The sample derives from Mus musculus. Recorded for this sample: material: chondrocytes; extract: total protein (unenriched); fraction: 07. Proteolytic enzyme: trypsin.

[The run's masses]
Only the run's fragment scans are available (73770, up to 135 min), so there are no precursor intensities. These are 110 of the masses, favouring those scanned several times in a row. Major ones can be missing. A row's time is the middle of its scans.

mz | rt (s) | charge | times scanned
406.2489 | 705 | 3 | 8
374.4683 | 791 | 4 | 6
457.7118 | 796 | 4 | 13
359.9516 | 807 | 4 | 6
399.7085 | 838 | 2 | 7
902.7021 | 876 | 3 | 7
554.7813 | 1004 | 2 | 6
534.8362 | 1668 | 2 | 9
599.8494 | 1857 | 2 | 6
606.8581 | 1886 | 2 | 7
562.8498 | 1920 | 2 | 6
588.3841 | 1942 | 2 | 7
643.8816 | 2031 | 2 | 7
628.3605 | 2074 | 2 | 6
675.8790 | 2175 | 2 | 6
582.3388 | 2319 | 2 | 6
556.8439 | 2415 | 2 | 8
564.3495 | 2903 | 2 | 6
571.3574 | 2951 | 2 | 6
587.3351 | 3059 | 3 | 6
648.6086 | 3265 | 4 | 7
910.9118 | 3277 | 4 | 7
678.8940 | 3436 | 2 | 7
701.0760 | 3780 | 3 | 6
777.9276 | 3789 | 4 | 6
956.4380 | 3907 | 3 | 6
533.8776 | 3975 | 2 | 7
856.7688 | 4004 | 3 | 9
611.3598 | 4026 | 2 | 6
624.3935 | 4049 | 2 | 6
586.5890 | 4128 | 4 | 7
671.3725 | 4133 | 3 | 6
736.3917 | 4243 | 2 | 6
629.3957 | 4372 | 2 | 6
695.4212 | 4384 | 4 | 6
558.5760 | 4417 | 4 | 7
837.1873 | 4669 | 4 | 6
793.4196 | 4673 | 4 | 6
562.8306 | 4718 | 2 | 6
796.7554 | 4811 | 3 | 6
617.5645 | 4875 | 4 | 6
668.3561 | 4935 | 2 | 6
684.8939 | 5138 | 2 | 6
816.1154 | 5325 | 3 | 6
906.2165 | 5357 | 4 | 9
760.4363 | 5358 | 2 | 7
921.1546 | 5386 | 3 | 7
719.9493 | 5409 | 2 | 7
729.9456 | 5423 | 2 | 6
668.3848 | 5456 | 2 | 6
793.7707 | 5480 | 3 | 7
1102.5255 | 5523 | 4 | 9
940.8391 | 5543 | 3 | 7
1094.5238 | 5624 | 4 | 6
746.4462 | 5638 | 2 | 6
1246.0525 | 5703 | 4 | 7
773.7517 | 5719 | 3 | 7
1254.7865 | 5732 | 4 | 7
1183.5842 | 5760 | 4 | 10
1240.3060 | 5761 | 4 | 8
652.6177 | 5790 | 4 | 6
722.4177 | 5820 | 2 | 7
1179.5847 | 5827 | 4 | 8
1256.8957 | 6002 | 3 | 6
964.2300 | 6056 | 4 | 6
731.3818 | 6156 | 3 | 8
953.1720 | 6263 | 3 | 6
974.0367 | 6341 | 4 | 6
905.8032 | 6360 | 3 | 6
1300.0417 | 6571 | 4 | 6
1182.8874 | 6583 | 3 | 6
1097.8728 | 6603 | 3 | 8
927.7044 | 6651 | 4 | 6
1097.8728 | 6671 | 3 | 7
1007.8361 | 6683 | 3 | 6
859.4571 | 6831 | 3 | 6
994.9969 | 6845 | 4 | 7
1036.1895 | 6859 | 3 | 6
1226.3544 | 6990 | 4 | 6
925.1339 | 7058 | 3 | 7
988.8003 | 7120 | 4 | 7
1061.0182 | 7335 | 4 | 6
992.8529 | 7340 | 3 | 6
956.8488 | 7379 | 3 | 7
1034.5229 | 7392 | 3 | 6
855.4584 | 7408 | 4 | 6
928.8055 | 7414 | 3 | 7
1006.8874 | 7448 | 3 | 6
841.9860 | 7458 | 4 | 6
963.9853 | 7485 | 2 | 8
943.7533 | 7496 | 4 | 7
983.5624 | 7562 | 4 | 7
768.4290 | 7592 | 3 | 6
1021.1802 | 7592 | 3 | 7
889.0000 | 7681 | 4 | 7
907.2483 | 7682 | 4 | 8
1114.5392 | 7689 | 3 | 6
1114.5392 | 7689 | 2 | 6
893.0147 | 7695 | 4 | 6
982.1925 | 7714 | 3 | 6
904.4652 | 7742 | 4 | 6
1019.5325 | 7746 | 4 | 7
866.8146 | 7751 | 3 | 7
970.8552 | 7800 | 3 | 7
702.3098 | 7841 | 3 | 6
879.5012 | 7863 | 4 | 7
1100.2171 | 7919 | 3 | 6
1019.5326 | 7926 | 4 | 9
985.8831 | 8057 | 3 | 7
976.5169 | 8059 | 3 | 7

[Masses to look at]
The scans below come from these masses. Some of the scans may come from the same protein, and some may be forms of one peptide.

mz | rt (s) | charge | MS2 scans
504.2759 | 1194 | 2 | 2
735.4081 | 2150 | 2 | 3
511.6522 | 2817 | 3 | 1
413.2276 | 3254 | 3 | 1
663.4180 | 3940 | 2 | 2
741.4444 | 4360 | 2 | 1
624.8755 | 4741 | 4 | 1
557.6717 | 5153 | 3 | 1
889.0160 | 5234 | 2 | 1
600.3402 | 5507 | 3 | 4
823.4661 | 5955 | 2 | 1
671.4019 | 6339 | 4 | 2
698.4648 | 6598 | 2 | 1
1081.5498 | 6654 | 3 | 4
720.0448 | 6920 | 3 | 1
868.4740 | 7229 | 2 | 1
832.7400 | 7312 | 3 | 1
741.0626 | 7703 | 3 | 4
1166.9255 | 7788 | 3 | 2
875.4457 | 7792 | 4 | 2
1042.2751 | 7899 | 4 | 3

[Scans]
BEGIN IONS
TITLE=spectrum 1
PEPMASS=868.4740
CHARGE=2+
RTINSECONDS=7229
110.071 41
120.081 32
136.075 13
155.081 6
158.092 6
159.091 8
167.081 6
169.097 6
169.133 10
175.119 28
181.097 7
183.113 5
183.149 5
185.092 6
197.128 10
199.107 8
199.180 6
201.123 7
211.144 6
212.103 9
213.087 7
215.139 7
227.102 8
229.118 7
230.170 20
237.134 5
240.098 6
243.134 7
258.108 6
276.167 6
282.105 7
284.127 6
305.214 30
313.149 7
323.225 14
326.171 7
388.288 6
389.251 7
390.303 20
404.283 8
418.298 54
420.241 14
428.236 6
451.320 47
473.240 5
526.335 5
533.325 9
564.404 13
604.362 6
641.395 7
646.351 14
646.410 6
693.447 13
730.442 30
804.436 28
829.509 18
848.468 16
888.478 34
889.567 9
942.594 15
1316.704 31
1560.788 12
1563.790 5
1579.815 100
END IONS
Annotation: 175.119 is y1 +R | 276.167 is y2 +T | 389.251 is y3 +I | 646.351 is y5 +QE | 888.478 is y7 +LE | 1316.704 is y11 | 420.241 is b1 +(tmtpro)-D | 533.325 is b2 +L | 646.410 is b3 +L | 848.468 is b5 +SD | 158.092 is y1-NH3 | 305.214 is cleaved tag
Leading candidate: (tmtpro)-DLLSDLEQEITR [0.99]
Protein: mRNA export factor GLE1 (Gle1, Q8R322)

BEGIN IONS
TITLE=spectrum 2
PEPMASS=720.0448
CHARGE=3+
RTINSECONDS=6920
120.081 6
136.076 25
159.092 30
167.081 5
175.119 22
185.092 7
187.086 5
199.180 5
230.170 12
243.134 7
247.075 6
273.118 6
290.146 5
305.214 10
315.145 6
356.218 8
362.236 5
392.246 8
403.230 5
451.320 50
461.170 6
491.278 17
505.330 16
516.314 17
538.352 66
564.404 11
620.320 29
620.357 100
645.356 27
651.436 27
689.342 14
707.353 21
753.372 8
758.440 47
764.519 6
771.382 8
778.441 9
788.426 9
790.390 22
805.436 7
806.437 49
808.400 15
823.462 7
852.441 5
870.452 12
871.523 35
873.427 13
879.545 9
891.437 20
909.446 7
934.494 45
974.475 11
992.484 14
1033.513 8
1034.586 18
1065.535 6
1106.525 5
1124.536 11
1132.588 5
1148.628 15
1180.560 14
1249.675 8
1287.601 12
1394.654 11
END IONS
Annotation: 175.119 is y1 +R | 290.146 is y2 +D | 403.230 is y3 +I | 516.314 is y4 +L | 645.356 is y5 +E | 758.440 is y6 +I | 871.523 is y7 +L | 1034.586 is y8 +Y | 1148.628 is y9 +N | 1249.675 is y10 +T | 362.236 is b1 +(tmtpro)-G | 491.278 is b2 +E | 620.320 is b3 +E | 707.353 is b4 +S | 808.400 is b5 +T | 909.446 is b6 +T | 1124.536 is b8 +TN | 1287.601 is b9 +Y | 273.118 is y2-NH3 | 689.342 is b4-H2O | 790.390 is b5-H2O | 891.437 is b6-H2O | 992.484 is b7-H2O | 1106.525 is b8-H2O | 243.134 is internal-IE | 356.218 is internal-LIE | 136.076 is Imm-Y | 305.214 is cleaved tag
Leading candidate: (tmtpro)-GEESTTTNYLIELIDR [0.99]
Protein: Disintegrin and metalloproteinase domain-containing protein 17 (Adam17, Q9Z0F8)
Likely interfering peptide: (tmtpro)-SLDWQMDVDLLSK(tmtpro) [z=3] - 451.320 is y1 | 505.330 is b2 | 538.352 is y2 | 620.357 is b3 | 651.436 is y3 | 764.519 is y4 | 806.437 is b4 | 879.545 is y5 | 934.494 is b5 | 1065.535 is b6 | 1180.560 is b7 | 1394.654 is b9

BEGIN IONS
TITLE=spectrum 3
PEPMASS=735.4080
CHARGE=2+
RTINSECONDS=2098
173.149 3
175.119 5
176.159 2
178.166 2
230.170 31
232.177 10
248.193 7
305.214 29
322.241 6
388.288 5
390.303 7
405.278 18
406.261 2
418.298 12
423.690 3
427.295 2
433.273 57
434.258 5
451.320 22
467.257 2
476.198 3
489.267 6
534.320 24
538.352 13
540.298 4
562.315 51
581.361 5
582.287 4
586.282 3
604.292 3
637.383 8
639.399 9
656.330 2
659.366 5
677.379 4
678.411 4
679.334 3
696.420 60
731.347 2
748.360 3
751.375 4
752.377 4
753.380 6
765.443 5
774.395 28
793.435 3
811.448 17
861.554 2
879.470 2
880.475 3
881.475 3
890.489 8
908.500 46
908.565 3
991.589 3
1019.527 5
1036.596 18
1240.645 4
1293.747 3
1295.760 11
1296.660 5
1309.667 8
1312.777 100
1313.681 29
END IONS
Annotation: 451.320 is y1 +K(tmtpro) | 538.352 is y2 +S | 639.399 is y3 +T | 696.420 is y4 +G | 811.448 is y5 +N(deam) | 908.500 is y6 +P | 433.273 is b1 +(tmtpro)-Q | 562.315 is b2 +E | 659.366 is b3 +P | 774.395 is b4 +N(deam) | 678.411 is y4-H2O | 793.435 is y5-H2O | 890.489 is y6-H2O | 1019.527 is y7-H2O | 405.278 is a1 | 534.320 is a2 | 305.214 is cleaved tag
Leading candidate: (tmtpro)-QEPN(deam)GTSK(tmtpro) [0.99]
Protein: Transmembrane protein 87A (Tmem87a, Q8BXN9)

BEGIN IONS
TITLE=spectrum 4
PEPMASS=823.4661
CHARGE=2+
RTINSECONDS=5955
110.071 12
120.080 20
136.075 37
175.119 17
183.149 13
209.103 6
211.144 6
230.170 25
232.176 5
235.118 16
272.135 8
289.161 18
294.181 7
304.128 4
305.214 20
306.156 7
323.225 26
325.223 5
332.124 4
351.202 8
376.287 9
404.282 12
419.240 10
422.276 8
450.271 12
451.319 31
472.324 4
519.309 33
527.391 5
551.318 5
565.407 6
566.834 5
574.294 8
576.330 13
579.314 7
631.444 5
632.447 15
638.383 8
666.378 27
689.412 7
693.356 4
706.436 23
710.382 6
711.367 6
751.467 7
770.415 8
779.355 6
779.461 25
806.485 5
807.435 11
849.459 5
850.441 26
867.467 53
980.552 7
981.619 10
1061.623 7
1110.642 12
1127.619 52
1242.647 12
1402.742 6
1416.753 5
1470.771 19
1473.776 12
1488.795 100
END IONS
Annotation: 175.119 is y1 +R | 289.161 is y2 +N | 574.294 is y5 +GVE | 770.415 is y7 +PV | 867.467 is y8 +P | 980.552 is y9 +L | 1127.619 is y10 +F | 1242.647 is y11 +D | 404.282 is b1 +(tmtpro)-V | 519.309 is b2 +D | 666.378 is b3 +F | 779.461 is b4 +L | 272.135 is y2-NH3 | 849.459 is y8-H2O | 850.441 is y8-NH3 | 376.287 is a1 | 638.383 is a3 | 751.467 is a4 | 294.181 is internal-PPV | 351.202 is internal-PPVG | 450.271 is internal-PPVGV | 579.314 is internal-PPVGVE | 120.080 is Imm-F | 305.214 is cleaved tag
Leading candidate: (tmtpro)-VDFLPPVGVENR [0.99]
Protein: Mannosyl-oligosaccharide 1,2-alpha-mannosidase IA (Man1a1, P45700)

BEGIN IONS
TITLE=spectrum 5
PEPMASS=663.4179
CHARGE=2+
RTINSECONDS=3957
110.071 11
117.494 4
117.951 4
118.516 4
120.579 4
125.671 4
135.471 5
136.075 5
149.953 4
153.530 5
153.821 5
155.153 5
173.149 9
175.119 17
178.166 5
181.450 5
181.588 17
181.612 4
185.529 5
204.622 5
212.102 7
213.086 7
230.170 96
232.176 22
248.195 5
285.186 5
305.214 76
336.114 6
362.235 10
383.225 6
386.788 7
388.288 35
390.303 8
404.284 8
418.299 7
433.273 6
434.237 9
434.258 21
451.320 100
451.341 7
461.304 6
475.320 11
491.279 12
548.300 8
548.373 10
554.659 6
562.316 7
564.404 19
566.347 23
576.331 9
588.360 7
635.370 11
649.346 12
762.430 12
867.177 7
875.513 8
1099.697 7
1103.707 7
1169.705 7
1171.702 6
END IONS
Annotation: 451.320 is y1 +K(tmtpro) | 564.404 is y2 +L | 362.235 is b1 +(tmtpro)-G | 433.273 is b2 +A | 562.316 is b3 +E | 649.346 is b4 +S | 762.430 is b5 +L | 875.513 is b6 +L | 305.214 is cleaved tag
Leading candidate: (tmtpro)-GAESLLK(tmtpro) [0.95]
Protein: Nesprin-2 (Syne2, Q6ZWQ0)

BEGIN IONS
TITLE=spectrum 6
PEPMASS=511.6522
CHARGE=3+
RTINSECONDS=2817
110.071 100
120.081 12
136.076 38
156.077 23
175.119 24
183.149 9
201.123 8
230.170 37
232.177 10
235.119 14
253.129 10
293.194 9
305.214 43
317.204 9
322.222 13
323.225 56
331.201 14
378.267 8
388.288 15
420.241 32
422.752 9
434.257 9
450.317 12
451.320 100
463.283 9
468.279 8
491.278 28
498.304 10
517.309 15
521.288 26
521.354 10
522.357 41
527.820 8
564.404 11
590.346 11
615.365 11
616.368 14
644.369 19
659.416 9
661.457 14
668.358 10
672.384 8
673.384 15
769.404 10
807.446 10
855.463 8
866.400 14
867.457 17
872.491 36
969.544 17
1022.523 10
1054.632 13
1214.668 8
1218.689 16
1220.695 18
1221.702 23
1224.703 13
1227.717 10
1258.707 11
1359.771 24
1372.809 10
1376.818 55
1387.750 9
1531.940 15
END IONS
Annotation: 451.320 is y1 +K(tmtpro) | 564.404 is y2 +L | 661.457 is y3 +P | 331.201 is b3 2+ +(tmtpro)-RAE | 872.491 is b5 +PN | 969.544 is b6 +P | 527.820 is y7-H2O 2+ | 644.369 is b3-NH3 | 855.463 is b5-NH3 | 305.214 is cleaved tag
Leading candidate: (tmtpro)-RAEPNPLK(tmtpro) [0.95]
Protein: Disintegrin and metalloproteinase domain-containing protein 17 (Adam17, Q9Z0F8)

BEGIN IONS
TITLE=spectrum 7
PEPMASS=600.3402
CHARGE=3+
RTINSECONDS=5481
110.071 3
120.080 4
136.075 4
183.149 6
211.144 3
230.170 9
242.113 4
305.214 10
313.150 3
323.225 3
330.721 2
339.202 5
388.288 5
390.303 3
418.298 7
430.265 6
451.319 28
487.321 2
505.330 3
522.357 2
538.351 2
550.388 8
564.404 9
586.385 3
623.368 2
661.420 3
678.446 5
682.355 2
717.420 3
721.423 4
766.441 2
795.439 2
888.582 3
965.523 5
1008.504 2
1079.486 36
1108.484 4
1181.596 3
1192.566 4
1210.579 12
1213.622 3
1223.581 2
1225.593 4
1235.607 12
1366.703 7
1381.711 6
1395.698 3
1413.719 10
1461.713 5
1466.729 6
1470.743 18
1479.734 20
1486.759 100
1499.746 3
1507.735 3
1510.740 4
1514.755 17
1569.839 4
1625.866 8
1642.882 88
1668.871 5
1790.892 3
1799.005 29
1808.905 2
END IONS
Annotation: 451.319 is y1 +K(tmtpro) | 564.404 is y2 +L | 965.523 is y5 +TYD(na) | 1181.596 is y7 +SE | 1381.711 is y9 +SI | 418.298 is b1 +(tmtpro)-L | 505.330 is b2 +S | 1235.607 is b8 | 682.355 is y9-H2O 2+ | 487.321 is b2-H2O | 390.303 is a1 | 1799.005 is precursor | 136.075 is Imm-Y | 305.214 is cleaved tag
Leading candidate: (tmtpro)-LSISETYDLK(tmtpro), carrying a sodium ion in place of a proton (+21.982 Da) at an undetermined site [0.40]
Protein: Alpha-1-antiproteinase (SERPINA1, P34955, Bos taurus), a common contaminant, if the peptide is right

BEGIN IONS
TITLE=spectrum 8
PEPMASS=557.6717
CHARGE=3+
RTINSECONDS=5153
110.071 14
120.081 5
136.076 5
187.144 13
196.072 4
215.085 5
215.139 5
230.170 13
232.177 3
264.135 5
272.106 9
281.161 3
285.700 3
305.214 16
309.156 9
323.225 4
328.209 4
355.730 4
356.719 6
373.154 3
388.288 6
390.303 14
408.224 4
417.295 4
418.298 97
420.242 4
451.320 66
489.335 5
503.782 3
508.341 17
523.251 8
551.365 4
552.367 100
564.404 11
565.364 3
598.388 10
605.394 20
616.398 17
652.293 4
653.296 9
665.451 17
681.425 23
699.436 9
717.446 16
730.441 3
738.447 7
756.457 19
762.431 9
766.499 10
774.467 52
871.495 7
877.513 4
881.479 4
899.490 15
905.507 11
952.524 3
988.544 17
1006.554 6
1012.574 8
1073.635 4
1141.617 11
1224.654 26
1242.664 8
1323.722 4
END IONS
Annotation: 451.320 is y1 +K(tmtpro) | 552.367 is y2 +T | 665.451 is y3 +I | 766.499 is y4 +T | 418.298 is b1 +(tmtpro)-L | 616.398 is b3 +PT | 717.446 is b4 +T | 774.467 is b5 +G | 905.507 is b6 +M | 1006.554 is b7 +T | 598.388 is b3-H2O | 699.436 is b4-H2O | 756.457 is b5-H2O | 988.544 is b7-H2O | 390.303 is a1 | 877.513 is a6 | 187.144 is internal-TI-CO | 215.139 is internal-TI | 305.214 is cleaved tag
Leading candidate: (tmtpro)-LPTTGMTITK(tmtpro) [0.99]
Protein: Rho guanine nucleotide exchange factor 7 (Arhgef7, Q9ES28)

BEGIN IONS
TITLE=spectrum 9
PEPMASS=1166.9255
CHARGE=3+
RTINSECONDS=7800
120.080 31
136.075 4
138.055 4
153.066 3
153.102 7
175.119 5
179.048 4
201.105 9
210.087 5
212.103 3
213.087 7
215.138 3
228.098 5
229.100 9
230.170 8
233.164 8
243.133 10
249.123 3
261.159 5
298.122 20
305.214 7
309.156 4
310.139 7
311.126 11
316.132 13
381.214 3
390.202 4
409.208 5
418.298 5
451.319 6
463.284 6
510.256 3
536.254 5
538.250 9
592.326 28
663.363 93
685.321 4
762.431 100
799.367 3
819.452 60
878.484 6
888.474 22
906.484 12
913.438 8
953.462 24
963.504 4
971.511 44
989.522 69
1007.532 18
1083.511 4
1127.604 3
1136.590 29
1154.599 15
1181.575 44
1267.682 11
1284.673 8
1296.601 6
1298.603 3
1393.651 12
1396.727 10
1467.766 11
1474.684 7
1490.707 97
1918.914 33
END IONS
Annotation: 179.048 is y1 +C(cam) | 536.254 is y4 +PFL | 953.462 is y7 +FNR | 1181.575 is y9 +VE | 1296.601 is y10 +D | 1393.651 is y11 +P | 1490.707 is y12 +P | 1918.914 is y16 | 463.284 is b2 +(tmtpro)-GT | 592.326 is b3 +E | 663.363 is b4 +A | 762.431 is b5 +V | 819.452 is b6 +G | 906.484 is b7 +S | 1007.532 is b8 +T | 1154.599 is b9 +F | 1267.682 is b10 +L | 1396.727 is b11 +E | 1467.766 is b12 +A | 888.474 is b7-H2O | 989.522 is b8-H2O | 1136.590 is b9-H2O | 878.484 is a7 | 201.105 is internal-PM-CO | 213.087 is internal-PD | 215.138 is internal-LE-CO | 229.100 is internal-PM | 233.164 is internal-FL-CO | 243.133 is internal-LE | 249.123 is internal-TF | 261.159 is internal-FL | 298.122 is internal-PMS-H2O | 310.139 is internal-PPD | 316.132 is internal-PMS | 390.202 is internal-FLE | 409.208 is internal-PPDV | 538.250 is internal-PPDVE | 685.321 is internal-PPDVEF | 120.080 is Imm-F | 305.214 is cleaved tag
Leading candidate: (tmtpro)-GTEAVGSTFLEAIPMSLPPDVEFNRPFLC(cam) [0.99]
Protein: Alpha-1-antiproteinase (SERPINA1, P34955, Bos taurus), a common contaminant

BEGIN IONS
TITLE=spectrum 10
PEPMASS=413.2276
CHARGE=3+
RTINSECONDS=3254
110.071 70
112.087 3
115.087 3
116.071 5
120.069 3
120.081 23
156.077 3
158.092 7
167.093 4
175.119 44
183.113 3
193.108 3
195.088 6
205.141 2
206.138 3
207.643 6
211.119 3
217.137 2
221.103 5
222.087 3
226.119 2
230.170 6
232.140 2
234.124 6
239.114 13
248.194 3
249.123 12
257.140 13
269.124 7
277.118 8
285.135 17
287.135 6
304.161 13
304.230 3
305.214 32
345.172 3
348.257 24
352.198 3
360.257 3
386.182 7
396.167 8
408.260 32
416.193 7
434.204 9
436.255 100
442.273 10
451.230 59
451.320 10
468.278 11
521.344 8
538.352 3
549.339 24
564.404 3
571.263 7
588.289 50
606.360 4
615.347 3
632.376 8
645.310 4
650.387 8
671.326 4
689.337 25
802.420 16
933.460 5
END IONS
Annotation: 175.119 is y1 +R | 304.161 is y2 +E | 451.230 is y3 +F | 226.119 is y3 2+ | 588.289 is y4 +H | 689.337 is y5 +T | 345.172 is y5 2+ | 802.420 is y6 +I | 436.255 is b1 +(tmtpro)-M | 549.339 is b2 +I | 650.387 is b3 +T | 158.092 is y1-NH3 | 287.135 is y2-NH3 | 434.204 is y3-NH3 | 571.263 is y4-NH3 | 671.326 is y5-H2O | 632.376 is b3-H2O | 408.260 is a1 | 521.344 is a2 | 211.119 is internal-TH-CO | 221.103 is internal-TH-H2O | 239.114 is internal-TH | 249.123 is internal-FE-CO | 257.140 is internal-HF-CO | 277.118 is internal-FE | 285.135 is internal-HF | 352.198 is internal-ITH | 386.182 is internal-THF | 110.071 is Imm-H | 112.087 is Imm-R-NH3 | 120.081 is Imm-F | 305.214 is cleaved tag
Leading candidate: (tmtpro)-MITHFER [0.99]
Protein: Transmembrane protein 87A (Tmem87a, Q8BXN9)

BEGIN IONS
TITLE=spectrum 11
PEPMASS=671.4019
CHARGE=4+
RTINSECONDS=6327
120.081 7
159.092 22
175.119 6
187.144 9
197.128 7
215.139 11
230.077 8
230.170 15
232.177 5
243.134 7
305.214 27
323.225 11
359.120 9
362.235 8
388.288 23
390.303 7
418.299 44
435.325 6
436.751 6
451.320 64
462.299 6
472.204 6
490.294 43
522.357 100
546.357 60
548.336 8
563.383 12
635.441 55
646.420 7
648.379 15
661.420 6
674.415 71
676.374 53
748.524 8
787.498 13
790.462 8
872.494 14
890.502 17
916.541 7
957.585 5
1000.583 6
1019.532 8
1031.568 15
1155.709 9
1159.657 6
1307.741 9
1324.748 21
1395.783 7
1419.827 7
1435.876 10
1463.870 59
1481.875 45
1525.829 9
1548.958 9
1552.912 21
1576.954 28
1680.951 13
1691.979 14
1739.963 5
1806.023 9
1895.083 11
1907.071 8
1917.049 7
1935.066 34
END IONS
Annotation: 451.320 is y1 +K(tmtpro) | 522.357 is y2 +A | 635.441 is y3 +L | 748.524 is y4 +L | 418.299 is b1 +(tmtpro)-L | 546.357 is b2 +Q | 674.415 is b3 +Q | 787.498 is b4 +L | 916.541 is b5 +E | 1031.568 is b6 +D | 1463.870 is b7 +K(tmtpro) | 1576.954 is b8 +L | 1691.979 is b9 +N(deam) | 1806.023 is b10 +N | 1935.066 is b11 +E | 1917.049 is b11-H2O | 390.303 is a1 | 646.420 is a3 | 1435.876 is a7 | 1548.958 is a8 | 1907.071 is a11 | 215.139 is internal-LE-CO | 230.077 is internal-N(deam)N | 243.134 is internal-LE | 359.120 is internal-N(deam)NE | 472.204 is internal-LN(deam)NE | 548.336 is internal-DK(tmtpro) | 661.420 is internal-DK(tmtpro)L | 790.462 is internal-LEDK(tmtpro) | 305.214 is cleaved tag
Leading candidate: (tmtpro)-LQQLEDK(tmtpro)LN(deam)NELLAK(tmtpro) [0.60]; alternatively (tmtpro)-LQQLEDK(tmtpro)LNN(deam)ELLAK(tmtpro) [0.35]
Protein: Alpha-1-antiproteinase (SERPINA1, P34955, Bos taurus), a common contaminant

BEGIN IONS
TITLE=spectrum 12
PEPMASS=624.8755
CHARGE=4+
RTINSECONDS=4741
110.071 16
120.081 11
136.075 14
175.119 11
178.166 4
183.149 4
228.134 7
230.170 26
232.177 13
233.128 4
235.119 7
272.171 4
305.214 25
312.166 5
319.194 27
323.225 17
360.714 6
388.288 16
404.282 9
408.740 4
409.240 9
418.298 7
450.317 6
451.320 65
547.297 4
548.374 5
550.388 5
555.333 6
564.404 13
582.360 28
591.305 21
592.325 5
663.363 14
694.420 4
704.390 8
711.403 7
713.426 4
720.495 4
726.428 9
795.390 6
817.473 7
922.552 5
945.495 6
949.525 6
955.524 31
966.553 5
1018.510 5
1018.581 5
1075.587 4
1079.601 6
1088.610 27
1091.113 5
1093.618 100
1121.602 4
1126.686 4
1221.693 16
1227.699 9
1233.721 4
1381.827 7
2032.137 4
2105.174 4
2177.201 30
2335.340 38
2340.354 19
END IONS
Annotation: 451.320 is y1 +K(tmtpro) | 582.360 is y2 +M | 711.403 is y3 +E | 955.524 is y5 +PF | 694.420 is y6 2+ +K(tmtpro) | 555.333 is b4 2+ | 120.081 is Imm-F | 305.214 is cleaved tag
Leading candidate: (tmtpro)-GK(tmtpro)WEK(tmtpro)PFEMK(tmtpro) [0.99]
Protein: Alpha-1-antiproteinase (SERPINA1, P34955, Bos taurus), a common contaminant

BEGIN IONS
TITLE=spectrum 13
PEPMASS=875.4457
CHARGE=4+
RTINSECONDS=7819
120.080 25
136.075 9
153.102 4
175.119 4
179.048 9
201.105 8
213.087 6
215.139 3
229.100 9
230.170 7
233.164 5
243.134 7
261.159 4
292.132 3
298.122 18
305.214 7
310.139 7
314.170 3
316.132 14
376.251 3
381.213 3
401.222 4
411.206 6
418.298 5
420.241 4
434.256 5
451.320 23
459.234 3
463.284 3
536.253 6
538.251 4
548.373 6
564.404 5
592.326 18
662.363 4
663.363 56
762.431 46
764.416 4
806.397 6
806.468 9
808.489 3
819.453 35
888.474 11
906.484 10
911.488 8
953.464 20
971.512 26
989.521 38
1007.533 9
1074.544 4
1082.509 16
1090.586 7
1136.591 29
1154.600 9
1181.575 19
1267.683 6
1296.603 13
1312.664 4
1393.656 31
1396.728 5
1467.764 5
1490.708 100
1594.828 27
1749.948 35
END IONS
The same neutral mass as scan 9, at another charge and at about the same time. Shared peaks include that scan's b12, y1, y4, y7, y9, y10, y11 and y12.
Annotation: 179.048 is y1 +C(cam) | 292.132 is y2 +L | 536.253 is y4 +PF | 806.397 is y6 +NR | 953.464 is y7 +F | 1082.509 is y8 +E | 1181.575 is y9 +V | 1296.603 is y10 +D | 1393.656 is y11 +P | 1490.708 is y12 +P | 463.284 is b2 +(tmtpro)-GT | 592.326 is b3 +E | 663.363 is b4 +A | 762.431 is b5 +V | 819.453 is b6 +G | 906.484 is b7 +S | 1007.533 is b8 +T | 1154.600 is b9 +F | 1267.683 is b10 +L | 1396.728 is b11 +E | 1467.764 is b12 +A | 888.474 is b7-H2O | 989.521 is b8-H2O | 1136.591 is b9-H2O | 201.105 is internal-PM-CO | 213.087 is internal-PD | 215.139 is internal-LE-CO | 229.100 is internal-PM | 233.164 is internal-FL-CO | 243.134 is internal-LE | 261.159 is internal-FL | 298.122 is internal-PMS-H2O | 310.139 is internal-PPD | 314.170 is internal-LEA | 316.132 is internal-PMS | 538.251 is internal-PPDVE | 120.080 is Imm-F | 305.214 is cleaved tag
Leading candidate: (tmtpro)-GTEAVGSTFLEAIPMSLPPDVEFNRPFLC(cam) [0.99]
Protein: Alpha-1-antiproteinase (SERPINA1, P34955, Bos taurus), a common contaminant

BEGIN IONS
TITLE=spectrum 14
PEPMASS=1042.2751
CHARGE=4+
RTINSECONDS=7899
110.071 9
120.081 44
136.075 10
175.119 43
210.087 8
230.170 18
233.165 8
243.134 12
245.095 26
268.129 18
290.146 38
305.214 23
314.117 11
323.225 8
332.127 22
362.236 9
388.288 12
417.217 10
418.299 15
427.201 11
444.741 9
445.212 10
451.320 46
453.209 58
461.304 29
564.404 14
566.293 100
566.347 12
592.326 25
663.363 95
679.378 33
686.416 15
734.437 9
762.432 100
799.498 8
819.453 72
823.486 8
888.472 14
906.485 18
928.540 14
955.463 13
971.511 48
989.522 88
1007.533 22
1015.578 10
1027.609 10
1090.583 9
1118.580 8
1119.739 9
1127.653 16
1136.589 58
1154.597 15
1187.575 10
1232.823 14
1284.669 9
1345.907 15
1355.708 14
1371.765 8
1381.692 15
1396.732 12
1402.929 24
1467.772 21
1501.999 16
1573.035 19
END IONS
Annotation: 175.119 is y1 +R | 290.146 is y2 +D | 453.209 is y3 +Y | 566.293 is y4 +L | 679.378 is y5 +I | 1187.575 is y9 | 362.236 is b1 +(tmtpro)-G | 592.326 is b3 +TE | 663.363 is b4 +A | 762.432 is b5 +V | 819.453 is b6 +G | 906.485 is b7 +S | 1007.533 is b8 +T | 1154.597 is b9 +F | 1396.732 is b11 +LE | 1467.772 is b12 +A | 888.472 is b7-H2O | 989.522 is b8-H2O | 1136.589 is b9-H2O | 734.437 is a5 | 243.134 is internal-LE | 245.095 is internal-PM(ox) | 314.117 is internal-PM(ox)S-H2O | 332.127 is internal-PM(ox)S | 445.212 is internal-IPM(ox)S | 120.081 is Imm-F | 136.075 is Imm-Y | 305.214 is cleaved tag
Leading candidate: (tmtpro)-GTEAVGSTFLEAIPM(ox)SLPPDVEFNRPFLC(triox)ILYDR [0.20]; alternatively (tmtpro)-GTEAVGSTFLEAIPMSLPP(ox)DVEFNRPFLC(triox)ILYDR [0.05]; alternatively (tmtpro)-GTEAVGSTFLEAIPMSLP(ox)PDVEFNRPFLC(triox)ILYDR [0.05]; alternatively (tmtpro)-GTEAVGSTFLEAIP(ox)MSLPPDVEFNRPFLC(triox)ILYDR [0.05]
Protein: Alpha-1-antiproteinase (SERPINA1, P34955, Bos taurus), a common contaminant, if the peptide is right

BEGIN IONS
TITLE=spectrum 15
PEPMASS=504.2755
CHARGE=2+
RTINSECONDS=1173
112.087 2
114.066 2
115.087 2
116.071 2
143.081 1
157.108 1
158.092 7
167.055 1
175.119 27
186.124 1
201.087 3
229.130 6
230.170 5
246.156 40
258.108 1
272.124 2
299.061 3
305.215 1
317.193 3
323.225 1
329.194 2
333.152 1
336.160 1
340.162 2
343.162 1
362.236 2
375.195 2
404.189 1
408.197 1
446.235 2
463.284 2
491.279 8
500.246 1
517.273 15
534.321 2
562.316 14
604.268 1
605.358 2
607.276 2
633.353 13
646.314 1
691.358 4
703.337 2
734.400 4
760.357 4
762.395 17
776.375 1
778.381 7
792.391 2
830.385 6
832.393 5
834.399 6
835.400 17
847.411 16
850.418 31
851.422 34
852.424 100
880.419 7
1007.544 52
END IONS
Annotation: 175.119 is y1 +R | 246.156 is y2 +A | 375.195 is y3 +E | 446.235 is y4 +A | 517.273 is y5 +A | 646.314 is y6 +E | 362.236 is b1 +(tmtpro)-G | 491.279 is b2 +E | 562.316 is b3 +A | 633.353 is b4 +A | 762.395 is b5 +E | 157.108 is y1-H2O | 158.092 is y1-NH3 | 229.130 is y2-NH3 | 500.246 is y5-NH3 | 463.284 is a2 | 534.321 is a3 | 605.358 is a4 | 734.400 is a5 | 1007.544 is precursor | 272.124 is internal-EAA | 343.162 is internal-AAEA | 112.087 is Imm-R-NH3 | 305.215 is cleaved tag
Leading candidate: (tmtpro)-GEAAEAR [0.95]
Protein: A-kinase anchor protein 8 (Akap8, Q9DBR0)

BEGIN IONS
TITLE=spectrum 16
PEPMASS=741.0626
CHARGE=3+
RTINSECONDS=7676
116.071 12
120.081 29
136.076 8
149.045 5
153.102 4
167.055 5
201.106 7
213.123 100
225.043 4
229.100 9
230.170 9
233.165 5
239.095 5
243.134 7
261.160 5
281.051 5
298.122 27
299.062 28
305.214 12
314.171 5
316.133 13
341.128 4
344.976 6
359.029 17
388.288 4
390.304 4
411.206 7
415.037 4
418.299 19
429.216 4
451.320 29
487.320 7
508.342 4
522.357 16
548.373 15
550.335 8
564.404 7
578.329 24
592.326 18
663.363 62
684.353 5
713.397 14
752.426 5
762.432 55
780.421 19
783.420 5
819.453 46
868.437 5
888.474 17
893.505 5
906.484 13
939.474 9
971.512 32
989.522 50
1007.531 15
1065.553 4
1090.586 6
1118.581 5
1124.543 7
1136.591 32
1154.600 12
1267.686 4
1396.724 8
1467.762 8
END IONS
Against scan 13, this peptide measures about 1277.59 Da lighter. The peaks in common include scan 13's b5, b6, b7, b8, b9, b10, b11 and b12. Shifted by that mass: scan 13's y11 to 116.071 (y1 here), y12 to 213.123 (y2 here).
Annotation: 116.071 is y1 +P | 213.123 is y2 +P | 592.326 is b3 +(tmtpro)-GTE | 663.363 is b4 +A | 762.432 is b5 +V | 819.453 is b6 +G | 906.484 is b7 +S | 1007.531 is b8 +T | 1154.600 is b9 +F | 1267.686 is b10 +L | 1396.724 is b11 +E | 1467.762 is b12 +A | 888.474 is b7-H2O | 989.522 is b8-H2O | 1136.591 is b9-H2O | 201.106 is internal-PM-CO | 229.100 is internal-PM | 233.165 is internal-FL-CO | 243.134 is internal-LE | 261.160 is internal-FL | 298.122 is internal-PMS-H2O | 314.171 is internal-LEA | 316.133 is internal-PMS | 429.216 is internal-IPMS | 120.081 is Imm-F | 305.214 is cleaved tag
Leading candidate: (tmtpro)-GTEAVGSTFLEAIPMSLPP [0.99]
Protein: Alpha-1-antiproteinase (SERPINA1, P34955, Bos taurus), a common contaminant

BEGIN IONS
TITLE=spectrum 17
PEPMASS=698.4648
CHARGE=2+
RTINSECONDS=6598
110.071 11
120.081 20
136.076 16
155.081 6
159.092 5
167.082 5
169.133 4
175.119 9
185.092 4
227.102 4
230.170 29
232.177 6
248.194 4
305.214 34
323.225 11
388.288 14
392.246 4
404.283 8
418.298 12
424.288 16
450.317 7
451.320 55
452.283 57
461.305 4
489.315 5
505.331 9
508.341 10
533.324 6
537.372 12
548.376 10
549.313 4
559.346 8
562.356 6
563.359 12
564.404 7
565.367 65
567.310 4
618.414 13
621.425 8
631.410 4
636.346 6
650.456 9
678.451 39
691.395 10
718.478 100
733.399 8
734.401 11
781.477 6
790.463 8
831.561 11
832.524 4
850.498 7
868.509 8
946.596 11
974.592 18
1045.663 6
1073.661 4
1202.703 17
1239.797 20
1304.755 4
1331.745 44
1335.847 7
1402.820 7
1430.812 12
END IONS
Annotation: 451.320 is y1 +K(tmtpro) | 564.404 is y2 +I | 621.425 is y3 +G | 718.478 is y4 +P | 831.561 is y5 +I | 452.283 is b1 +(tmtpro)-F | 565.367 is b2 +I | 678.451 is b3 +I | 832.524 is b5 +PG | 424.288 is a1 | 537.372 is a2 | 650.456 is a3 | 155.081 is internal-PG | 120.081 is Imm-F | 305.214 is cleaved tag
Leading candidate: (tmtpro)-FIIPGIK(tmtpro) [0.98]
Protein: Apolipoprotein B-100 (Apob, E9Q414)

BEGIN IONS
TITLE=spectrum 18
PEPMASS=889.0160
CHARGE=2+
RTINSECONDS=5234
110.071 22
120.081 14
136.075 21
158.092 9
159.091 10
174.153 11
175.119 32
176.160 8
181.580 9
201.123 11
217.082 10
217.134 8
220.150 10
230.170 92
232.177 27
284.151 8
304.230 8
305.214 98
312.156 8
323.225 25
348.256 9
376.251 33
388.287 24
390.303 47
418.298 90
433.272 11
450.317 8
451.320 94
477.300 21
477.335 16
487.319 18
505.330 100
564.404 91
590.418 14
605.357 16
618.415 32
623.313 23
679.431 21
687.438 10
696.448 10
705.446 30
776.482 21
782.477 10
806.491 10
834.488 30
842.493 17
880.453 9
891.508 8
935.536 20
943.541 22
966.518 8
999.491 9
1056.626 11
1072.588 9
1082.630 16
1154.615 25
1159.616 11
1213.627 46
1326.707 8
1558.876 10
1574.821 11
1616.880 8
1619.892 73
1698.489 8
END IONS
Annotation: 451.320 is y1 +K(tmtpro) | 564.404 is y2 +L | 679.431 is y3 +D | 842.493 is y4 +Y | 943.541 is y5 +T | 1072.588 is y6 +E | 1159.616 is y7 +S | 418.298 is b1 +(tmtpro)-L | 505.330 is b2 +S | 618.415 is b3 +I | 705.446 is b4 +S | 834.488 is b5 +E | 935.536 is b6 +T | 1213.627 is b8 +YD | 1326.707 is b9 +L | 487.319 is b2-H2O | 687.438 is b4-H2O | 390.303 is a1 | 477.335 is a2 | 590.418 is a3 | 806.491 is a5 | 201.123 is internal-SI | 217.082 is internal-SE | 136.075 is Imm-Y | 305.214 is cleaved tag
Leading candidate: (tmtpro)-LSISETYDLK(tmtpro) [0.99]
Protein: Alpha-1-antiproteinase (SERPINA1, P34955, Bos taurus), a common contaminant

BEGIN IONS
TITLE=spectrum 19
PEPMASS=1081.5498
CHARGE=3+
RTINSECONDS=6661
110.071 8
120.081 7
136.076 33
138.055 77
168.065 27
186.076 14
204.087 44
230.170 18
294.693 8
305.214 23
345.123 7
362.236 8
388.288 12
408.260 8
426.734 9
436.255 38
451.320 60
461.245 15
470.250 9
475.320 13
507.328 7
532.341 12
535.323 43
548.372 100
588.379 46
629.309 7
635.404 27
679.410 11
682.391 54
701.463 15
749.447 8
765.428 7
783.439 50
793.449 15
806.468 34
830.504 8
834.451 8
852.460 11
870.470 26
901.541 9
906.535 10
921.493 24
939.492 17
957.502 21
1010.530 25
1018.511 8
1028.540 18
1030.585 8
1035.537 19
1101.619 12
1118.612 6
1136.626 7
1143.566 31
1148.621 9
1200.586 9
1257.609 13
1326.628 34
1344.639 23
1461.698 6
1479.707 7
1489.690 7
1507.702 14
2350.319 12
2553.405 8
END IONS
Annotation: 451.320 is y1 +K(tmtpro) | 588.379 is y2 +H | 294.693 is y2 2+ | 701.463 is y3 +I | 830.504 is y4 +E | 901.541 is y5 +A | 1030.585 is y6 +E | 1101.619 is y7 +A | 362.236 is b1 +(tmtpro)-G | 475.320 is b2 +L | 532.341 is b3 +G | 679.410 is b4 +F | 793.449 is b5 +N | 906.535 is b6 +L | 1136.626 is b8 +TE | 1118.612 is b8-H2O | 138.055 is ox HexNAc fragment | 168.065 is ox HexNAc-2H2O | 186.076 is ox HexNAc-H2O | 204.087 is ox HexNAc | 2350.319 is Y0 | 2553.405 is Y1 | 110.071 is Imm-H | 120.081 is Imm-F | 305.214 is cleaved tag
Leading candidate: (tmtpro)-GLGFN(HexNAc2Hex3)LTELAEAEIHK(tmtpro) [0.90]
Protein: Alpha-1-antiproteinase (SERPINA1, P34955, Bos taurus), a common contaminant

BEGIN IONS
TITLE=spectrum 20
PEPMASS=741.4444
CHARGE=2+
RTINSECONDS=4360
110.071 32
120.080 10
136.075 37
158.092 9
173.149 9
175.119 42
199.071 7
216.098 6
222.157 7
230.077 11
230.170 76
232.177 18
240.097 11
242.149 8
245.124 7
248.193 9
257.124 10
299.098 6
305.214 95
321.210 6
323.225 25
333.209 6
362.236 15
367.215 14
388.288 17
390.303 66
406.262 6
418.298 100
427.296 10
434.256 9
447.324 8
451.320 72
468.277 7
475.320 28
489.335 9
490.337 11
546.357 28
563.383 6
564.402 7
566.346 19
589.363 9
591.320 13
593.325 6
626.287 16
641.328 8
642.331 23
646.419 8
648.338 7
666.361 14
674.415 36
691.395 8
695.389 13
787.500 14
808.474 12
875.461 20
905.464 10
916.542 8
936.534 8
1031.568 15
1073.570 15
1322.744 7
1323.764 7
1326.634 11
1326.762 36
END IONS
Annotation: 451.320 is y1 +K(tmtpro) | 566.346 is y2 +D | 695.389 is y3 +E | 808.474 is y4 +L | 936.534 is y5 +Q | 418.298 is b1 +(tmtpro)-L | 546.357 is b2 +Q | 674.415 is b3 +Q | 787.500 is b4 +L | 916.542 is b5 +E | 1031.568 is b6 +D | 390.303 is a1 | 646.419 is a3 | 305.214 is cleaved tag
Leading candidate: (tmtpro)-LQQLEDK(tmtpro) [0.99]
Protein: Alpha-1-antiproteinase (SERPINA1, P34955, Bos taurus), a common contaminant

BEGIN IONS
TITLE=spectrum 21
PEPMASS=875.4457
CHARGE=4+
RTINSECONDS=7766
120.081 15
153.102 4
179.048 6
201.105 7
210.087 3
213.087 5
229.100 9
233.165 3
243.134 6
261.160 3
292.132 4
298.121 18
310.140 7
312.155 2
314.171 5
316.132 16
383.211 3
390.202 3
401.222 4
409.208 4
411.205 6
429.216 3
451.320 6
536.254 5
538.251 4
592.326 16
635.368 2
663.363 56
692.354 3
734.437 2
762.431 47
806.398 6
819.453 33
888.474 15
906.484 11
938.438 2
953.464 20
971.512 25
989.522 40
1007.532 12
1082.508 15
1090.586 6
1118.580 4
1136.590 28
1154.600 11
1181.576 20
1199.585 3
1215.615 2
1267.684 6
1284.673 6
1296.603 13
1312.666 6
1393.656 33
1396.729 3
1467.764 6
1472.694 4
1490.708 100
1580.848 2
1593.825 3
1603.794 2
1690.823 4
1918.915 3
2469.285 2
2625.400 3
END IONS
The same precursor as scan 13. The peaks in common include scan 13's y4, y6, y7, y8, y9, y10, y11 and y12.
Annotation: 179.048 is y1 +C(cam) | 292.132 is y2 +L | 536.254 is y4 +PF | 692.354 is y5 +R | 806.398 is y6 +N | 953.464 is y7 +F | 1082.508 is y8 +E | 1181.576 is y9 +V | 1296.603 is y10 +D | 1393.656 is y11 +P | 1490.708 is y12 +P | 1603.794 is y13 +L | 1690.823 is y14 +S | 1918.915 is y16 +PM | 592.326 is b3 +(tmtpro)-GTE | 663.363 is b4 +A | 762.431 is b5 +V | 819.453 is b6 +G | 906.484 is b7 +S | 1007.532 is b8 +T | 1154.600 is b9 +F | 1267.684 is b10 +L | 1396.729 is b11 +E | 1467.764 is b12 +A | 1580.848 is b13 +I | 1472.694 is y12-H2O | 888.474 is b7-H2O | 989.522 is b8-H2O | 1136.590 is b9-H2O | 635.368 is a4 | 734.437 is a5 | 201.105 is internal-PM-CO | 213.087 is internal-PD | 229.100 is internal-PM | 233.165 is internal-FL-CO | 243.134 is internal-LE | 261.160 is internal-FL | 298.121 is internal-PMS-H2O | 310.140 is internal-PPD | 312.155 is internal-PDV | 314.171 is internal-LEA | 316.132 is internal-PMS | 390.202 is internal-FLE | 409.208 is internal-PPDV | 429.216 is internal-IPMS | 538.251 is internal-PPDVE | 120.081 is Imm-F
Leading candidate: (tmtpro)-GTEAVGSTFLEAIPMSLPPDVEFNRPFLC(cam) [0.99]
Protein: Alpha-1-antiproteinase (SERPINA1, P34955, Bos taurus), a common contaminant

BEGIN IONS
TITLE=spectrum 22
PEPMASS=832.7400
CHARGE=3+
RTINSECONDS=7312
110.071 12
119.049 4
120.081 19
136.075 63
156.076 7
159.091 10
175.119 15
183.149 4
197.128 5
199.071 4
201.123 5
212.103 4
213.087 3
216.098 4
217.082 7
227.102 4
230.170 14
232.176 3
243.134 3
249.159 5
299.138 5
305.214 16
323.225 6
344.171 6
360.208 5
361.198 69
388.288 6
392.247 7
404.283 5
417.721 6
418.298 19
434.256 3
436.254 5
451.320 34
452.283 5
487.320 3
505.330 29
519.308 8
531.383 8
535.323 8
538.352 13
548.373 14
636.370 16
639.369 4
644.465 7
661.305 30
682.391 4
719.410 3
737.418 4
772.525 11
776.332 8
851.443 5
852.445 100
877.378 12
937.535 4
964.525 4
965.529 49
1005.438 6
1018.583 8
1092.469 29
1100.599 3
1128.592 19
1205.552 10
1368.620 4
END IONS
Annotation: 175.119 is y1 +R | 361.198 is y2 +W | 661.305 is y6 | 776.332 is y7 +D | 877.378 is y8 +T | 1005.438 is y9 +Q | 1092.469 is y10 +S | 1205.552 is y11 +L | 1368.620 is y12 +Y | 392.247 is b1 +(tmtpro)-S | 505.330 is b2 +I | 636.370 is b3 +M | 737.418 is b4 +T | 852.445 is b5 +D | 965.529 is b6 +L | 1128.592 is b7 +Y | 344.171 is y2-NH3 | 487.320 is b2-H2O | 719.410 is b4-H2O | 937.535 is a6 | 1100.599 is a7 | 199.071 is internal-TD-H2O | 201.123 is internal-LS | 216.098 is internal-SQ | 217.082 is internal-TD | 136.075 is Imm-Y | 159.091 is Imm-W | 305.214 is cleaved tag
Leading candidate: (tmtpro)-SIMTDLYYLSQTDGAGDWR [0.99]
Protein: Alpha-(1,6)-fucosyltransferase (Fut8, Q9WTS2)

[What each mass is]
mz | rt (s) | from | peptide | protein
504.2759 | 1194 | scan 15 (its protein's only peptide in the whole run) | (tmtpro)-GEAAEAR | Akap8 (rests on one peptide)
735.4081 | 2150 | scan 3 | (tmtpro)-QEPN(deam)GTSK(tmtpro) | Tmem87a
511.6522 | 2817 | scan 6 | (tmtpro)-RAEPNPLK(tmtpro) | Adam17
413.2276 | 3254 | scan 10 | (tmtpro)-MITHFER | Tmem87a
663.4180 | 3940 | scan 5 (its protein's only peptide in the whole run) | (tmtpro)-GAESLLK(tmtpro) | Syne2 (rests on one peptide)
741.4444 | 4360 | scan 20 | (tmtpro)-LQQLEDK(tmtpro) | SERPINA1 of Bos taurus, a contaminant
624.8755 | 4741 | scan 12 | (tmtpro)-GK(tmtpro)WEK(tmtpro)PFEMK(tmtpro) | SERPINA1 of Bos taurus, a contaminant
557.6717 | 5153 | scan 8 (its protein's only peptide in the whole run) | (tmtpro)-LPTTGMTITK(tmtpro) | Arhgef7 (rests on one peptide)
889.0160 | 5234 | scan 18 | (tmtpro)-LSISETYDLK(tmtpro) | SERPINA1 of Bos taurus, a contaminant
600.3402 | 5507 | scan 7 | (tmtpro)-LSISETYDLK(tmtpro) and a sodium ion in place of a proton (+21.982 Da), position not fixed by the fragments (only a guess) | SERPINA1 of Bos taurus, a contaminant, if the peptide is right
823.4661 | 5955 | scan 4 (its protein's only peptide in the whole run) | (tmtpro)-VDFLPPVGVENR | Man1a1 (rests on one peptide)
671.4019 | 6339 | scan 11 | (tmtpro)-LQQLEDK(tmtpro)LN(deam)NELLAK(tmtpro) (site uncertain) | SERPINA1 of Bos taurus, a contaminant
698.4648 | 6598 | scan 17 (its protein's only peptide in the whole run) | (tmtpro)-FIIPGIK(tmtpro) | Apob (rests on one peptide)
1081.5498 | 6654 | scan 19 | (tmtpro)-GLGFN(HexNAc2Hex3)LTELAEAEIHK(tmtpro) | SERPINA1 of Bos taurus, a contaminant
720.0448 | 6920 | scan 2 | (tmtpro)-GEESTTTNYLIELIDR | Adam17
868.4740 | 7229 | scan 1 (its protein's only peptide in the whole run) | (tmtpro)-DLLSDLEQEITR | Gle1 (rests on one peptide)
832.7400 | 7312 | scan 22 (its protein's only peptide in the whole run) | (tmtpro)-SIMTDLYYLSQTDGAGDWR | Fut8 (rests on one peptide)
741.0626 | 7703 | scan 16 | (tmtpro)-GTEAVGSTFLEAIPMSLPP | SERPINA1 of Bos taurus, a contaminant
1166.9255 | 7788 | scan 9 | (tmtpro)-GTEAVGSTFLEAIPMSLPPDVEFNRPFLC(cam) | SERPINA1 of Bos taurus, a contaminant
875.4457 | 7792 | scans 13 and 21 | (tmtpro)-GTEAVGSTFLEAIPMSLPPDVEFNRPFLC(cam) | SERPINA1 of Bos taurus, a contaminant
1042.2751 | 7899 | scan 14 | (tmtpro)-GTEAVGSTFLEAIPM(ox)SLPPDVEFNRPFLC(triox)ILYDR (only a guess) | SERPINA1 of Bos taurus, a contaminant, if the peptide is right

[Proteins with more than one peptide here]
- Scans 2 and 6: 2 peptides of Disintegrin and metalloproteinase domain-containing protein 17 (Adam17, Q9Z0F8). These scans cover residues 215-222 and 242-257 of its 827 residues.
- Scans 3 and 10: 2 peptides of Transmembrane protein 87A (Tmem87a, Q8BXN9). These scans cover residues 502-509 and 545-551 of its 555 residues.
- Scans 9, 11, 12, 13, 16, 18, 19, 20 and 21: 7 peptides of Alpha-1-antiproteinase (SERPINA1, P34955, Bos taurus), a common contaminant. These scans cover residues 101-116, 214-223, 282-296, 313-322 and 366-394 of its 416 residues. Scans 7 and 14 may belong here too.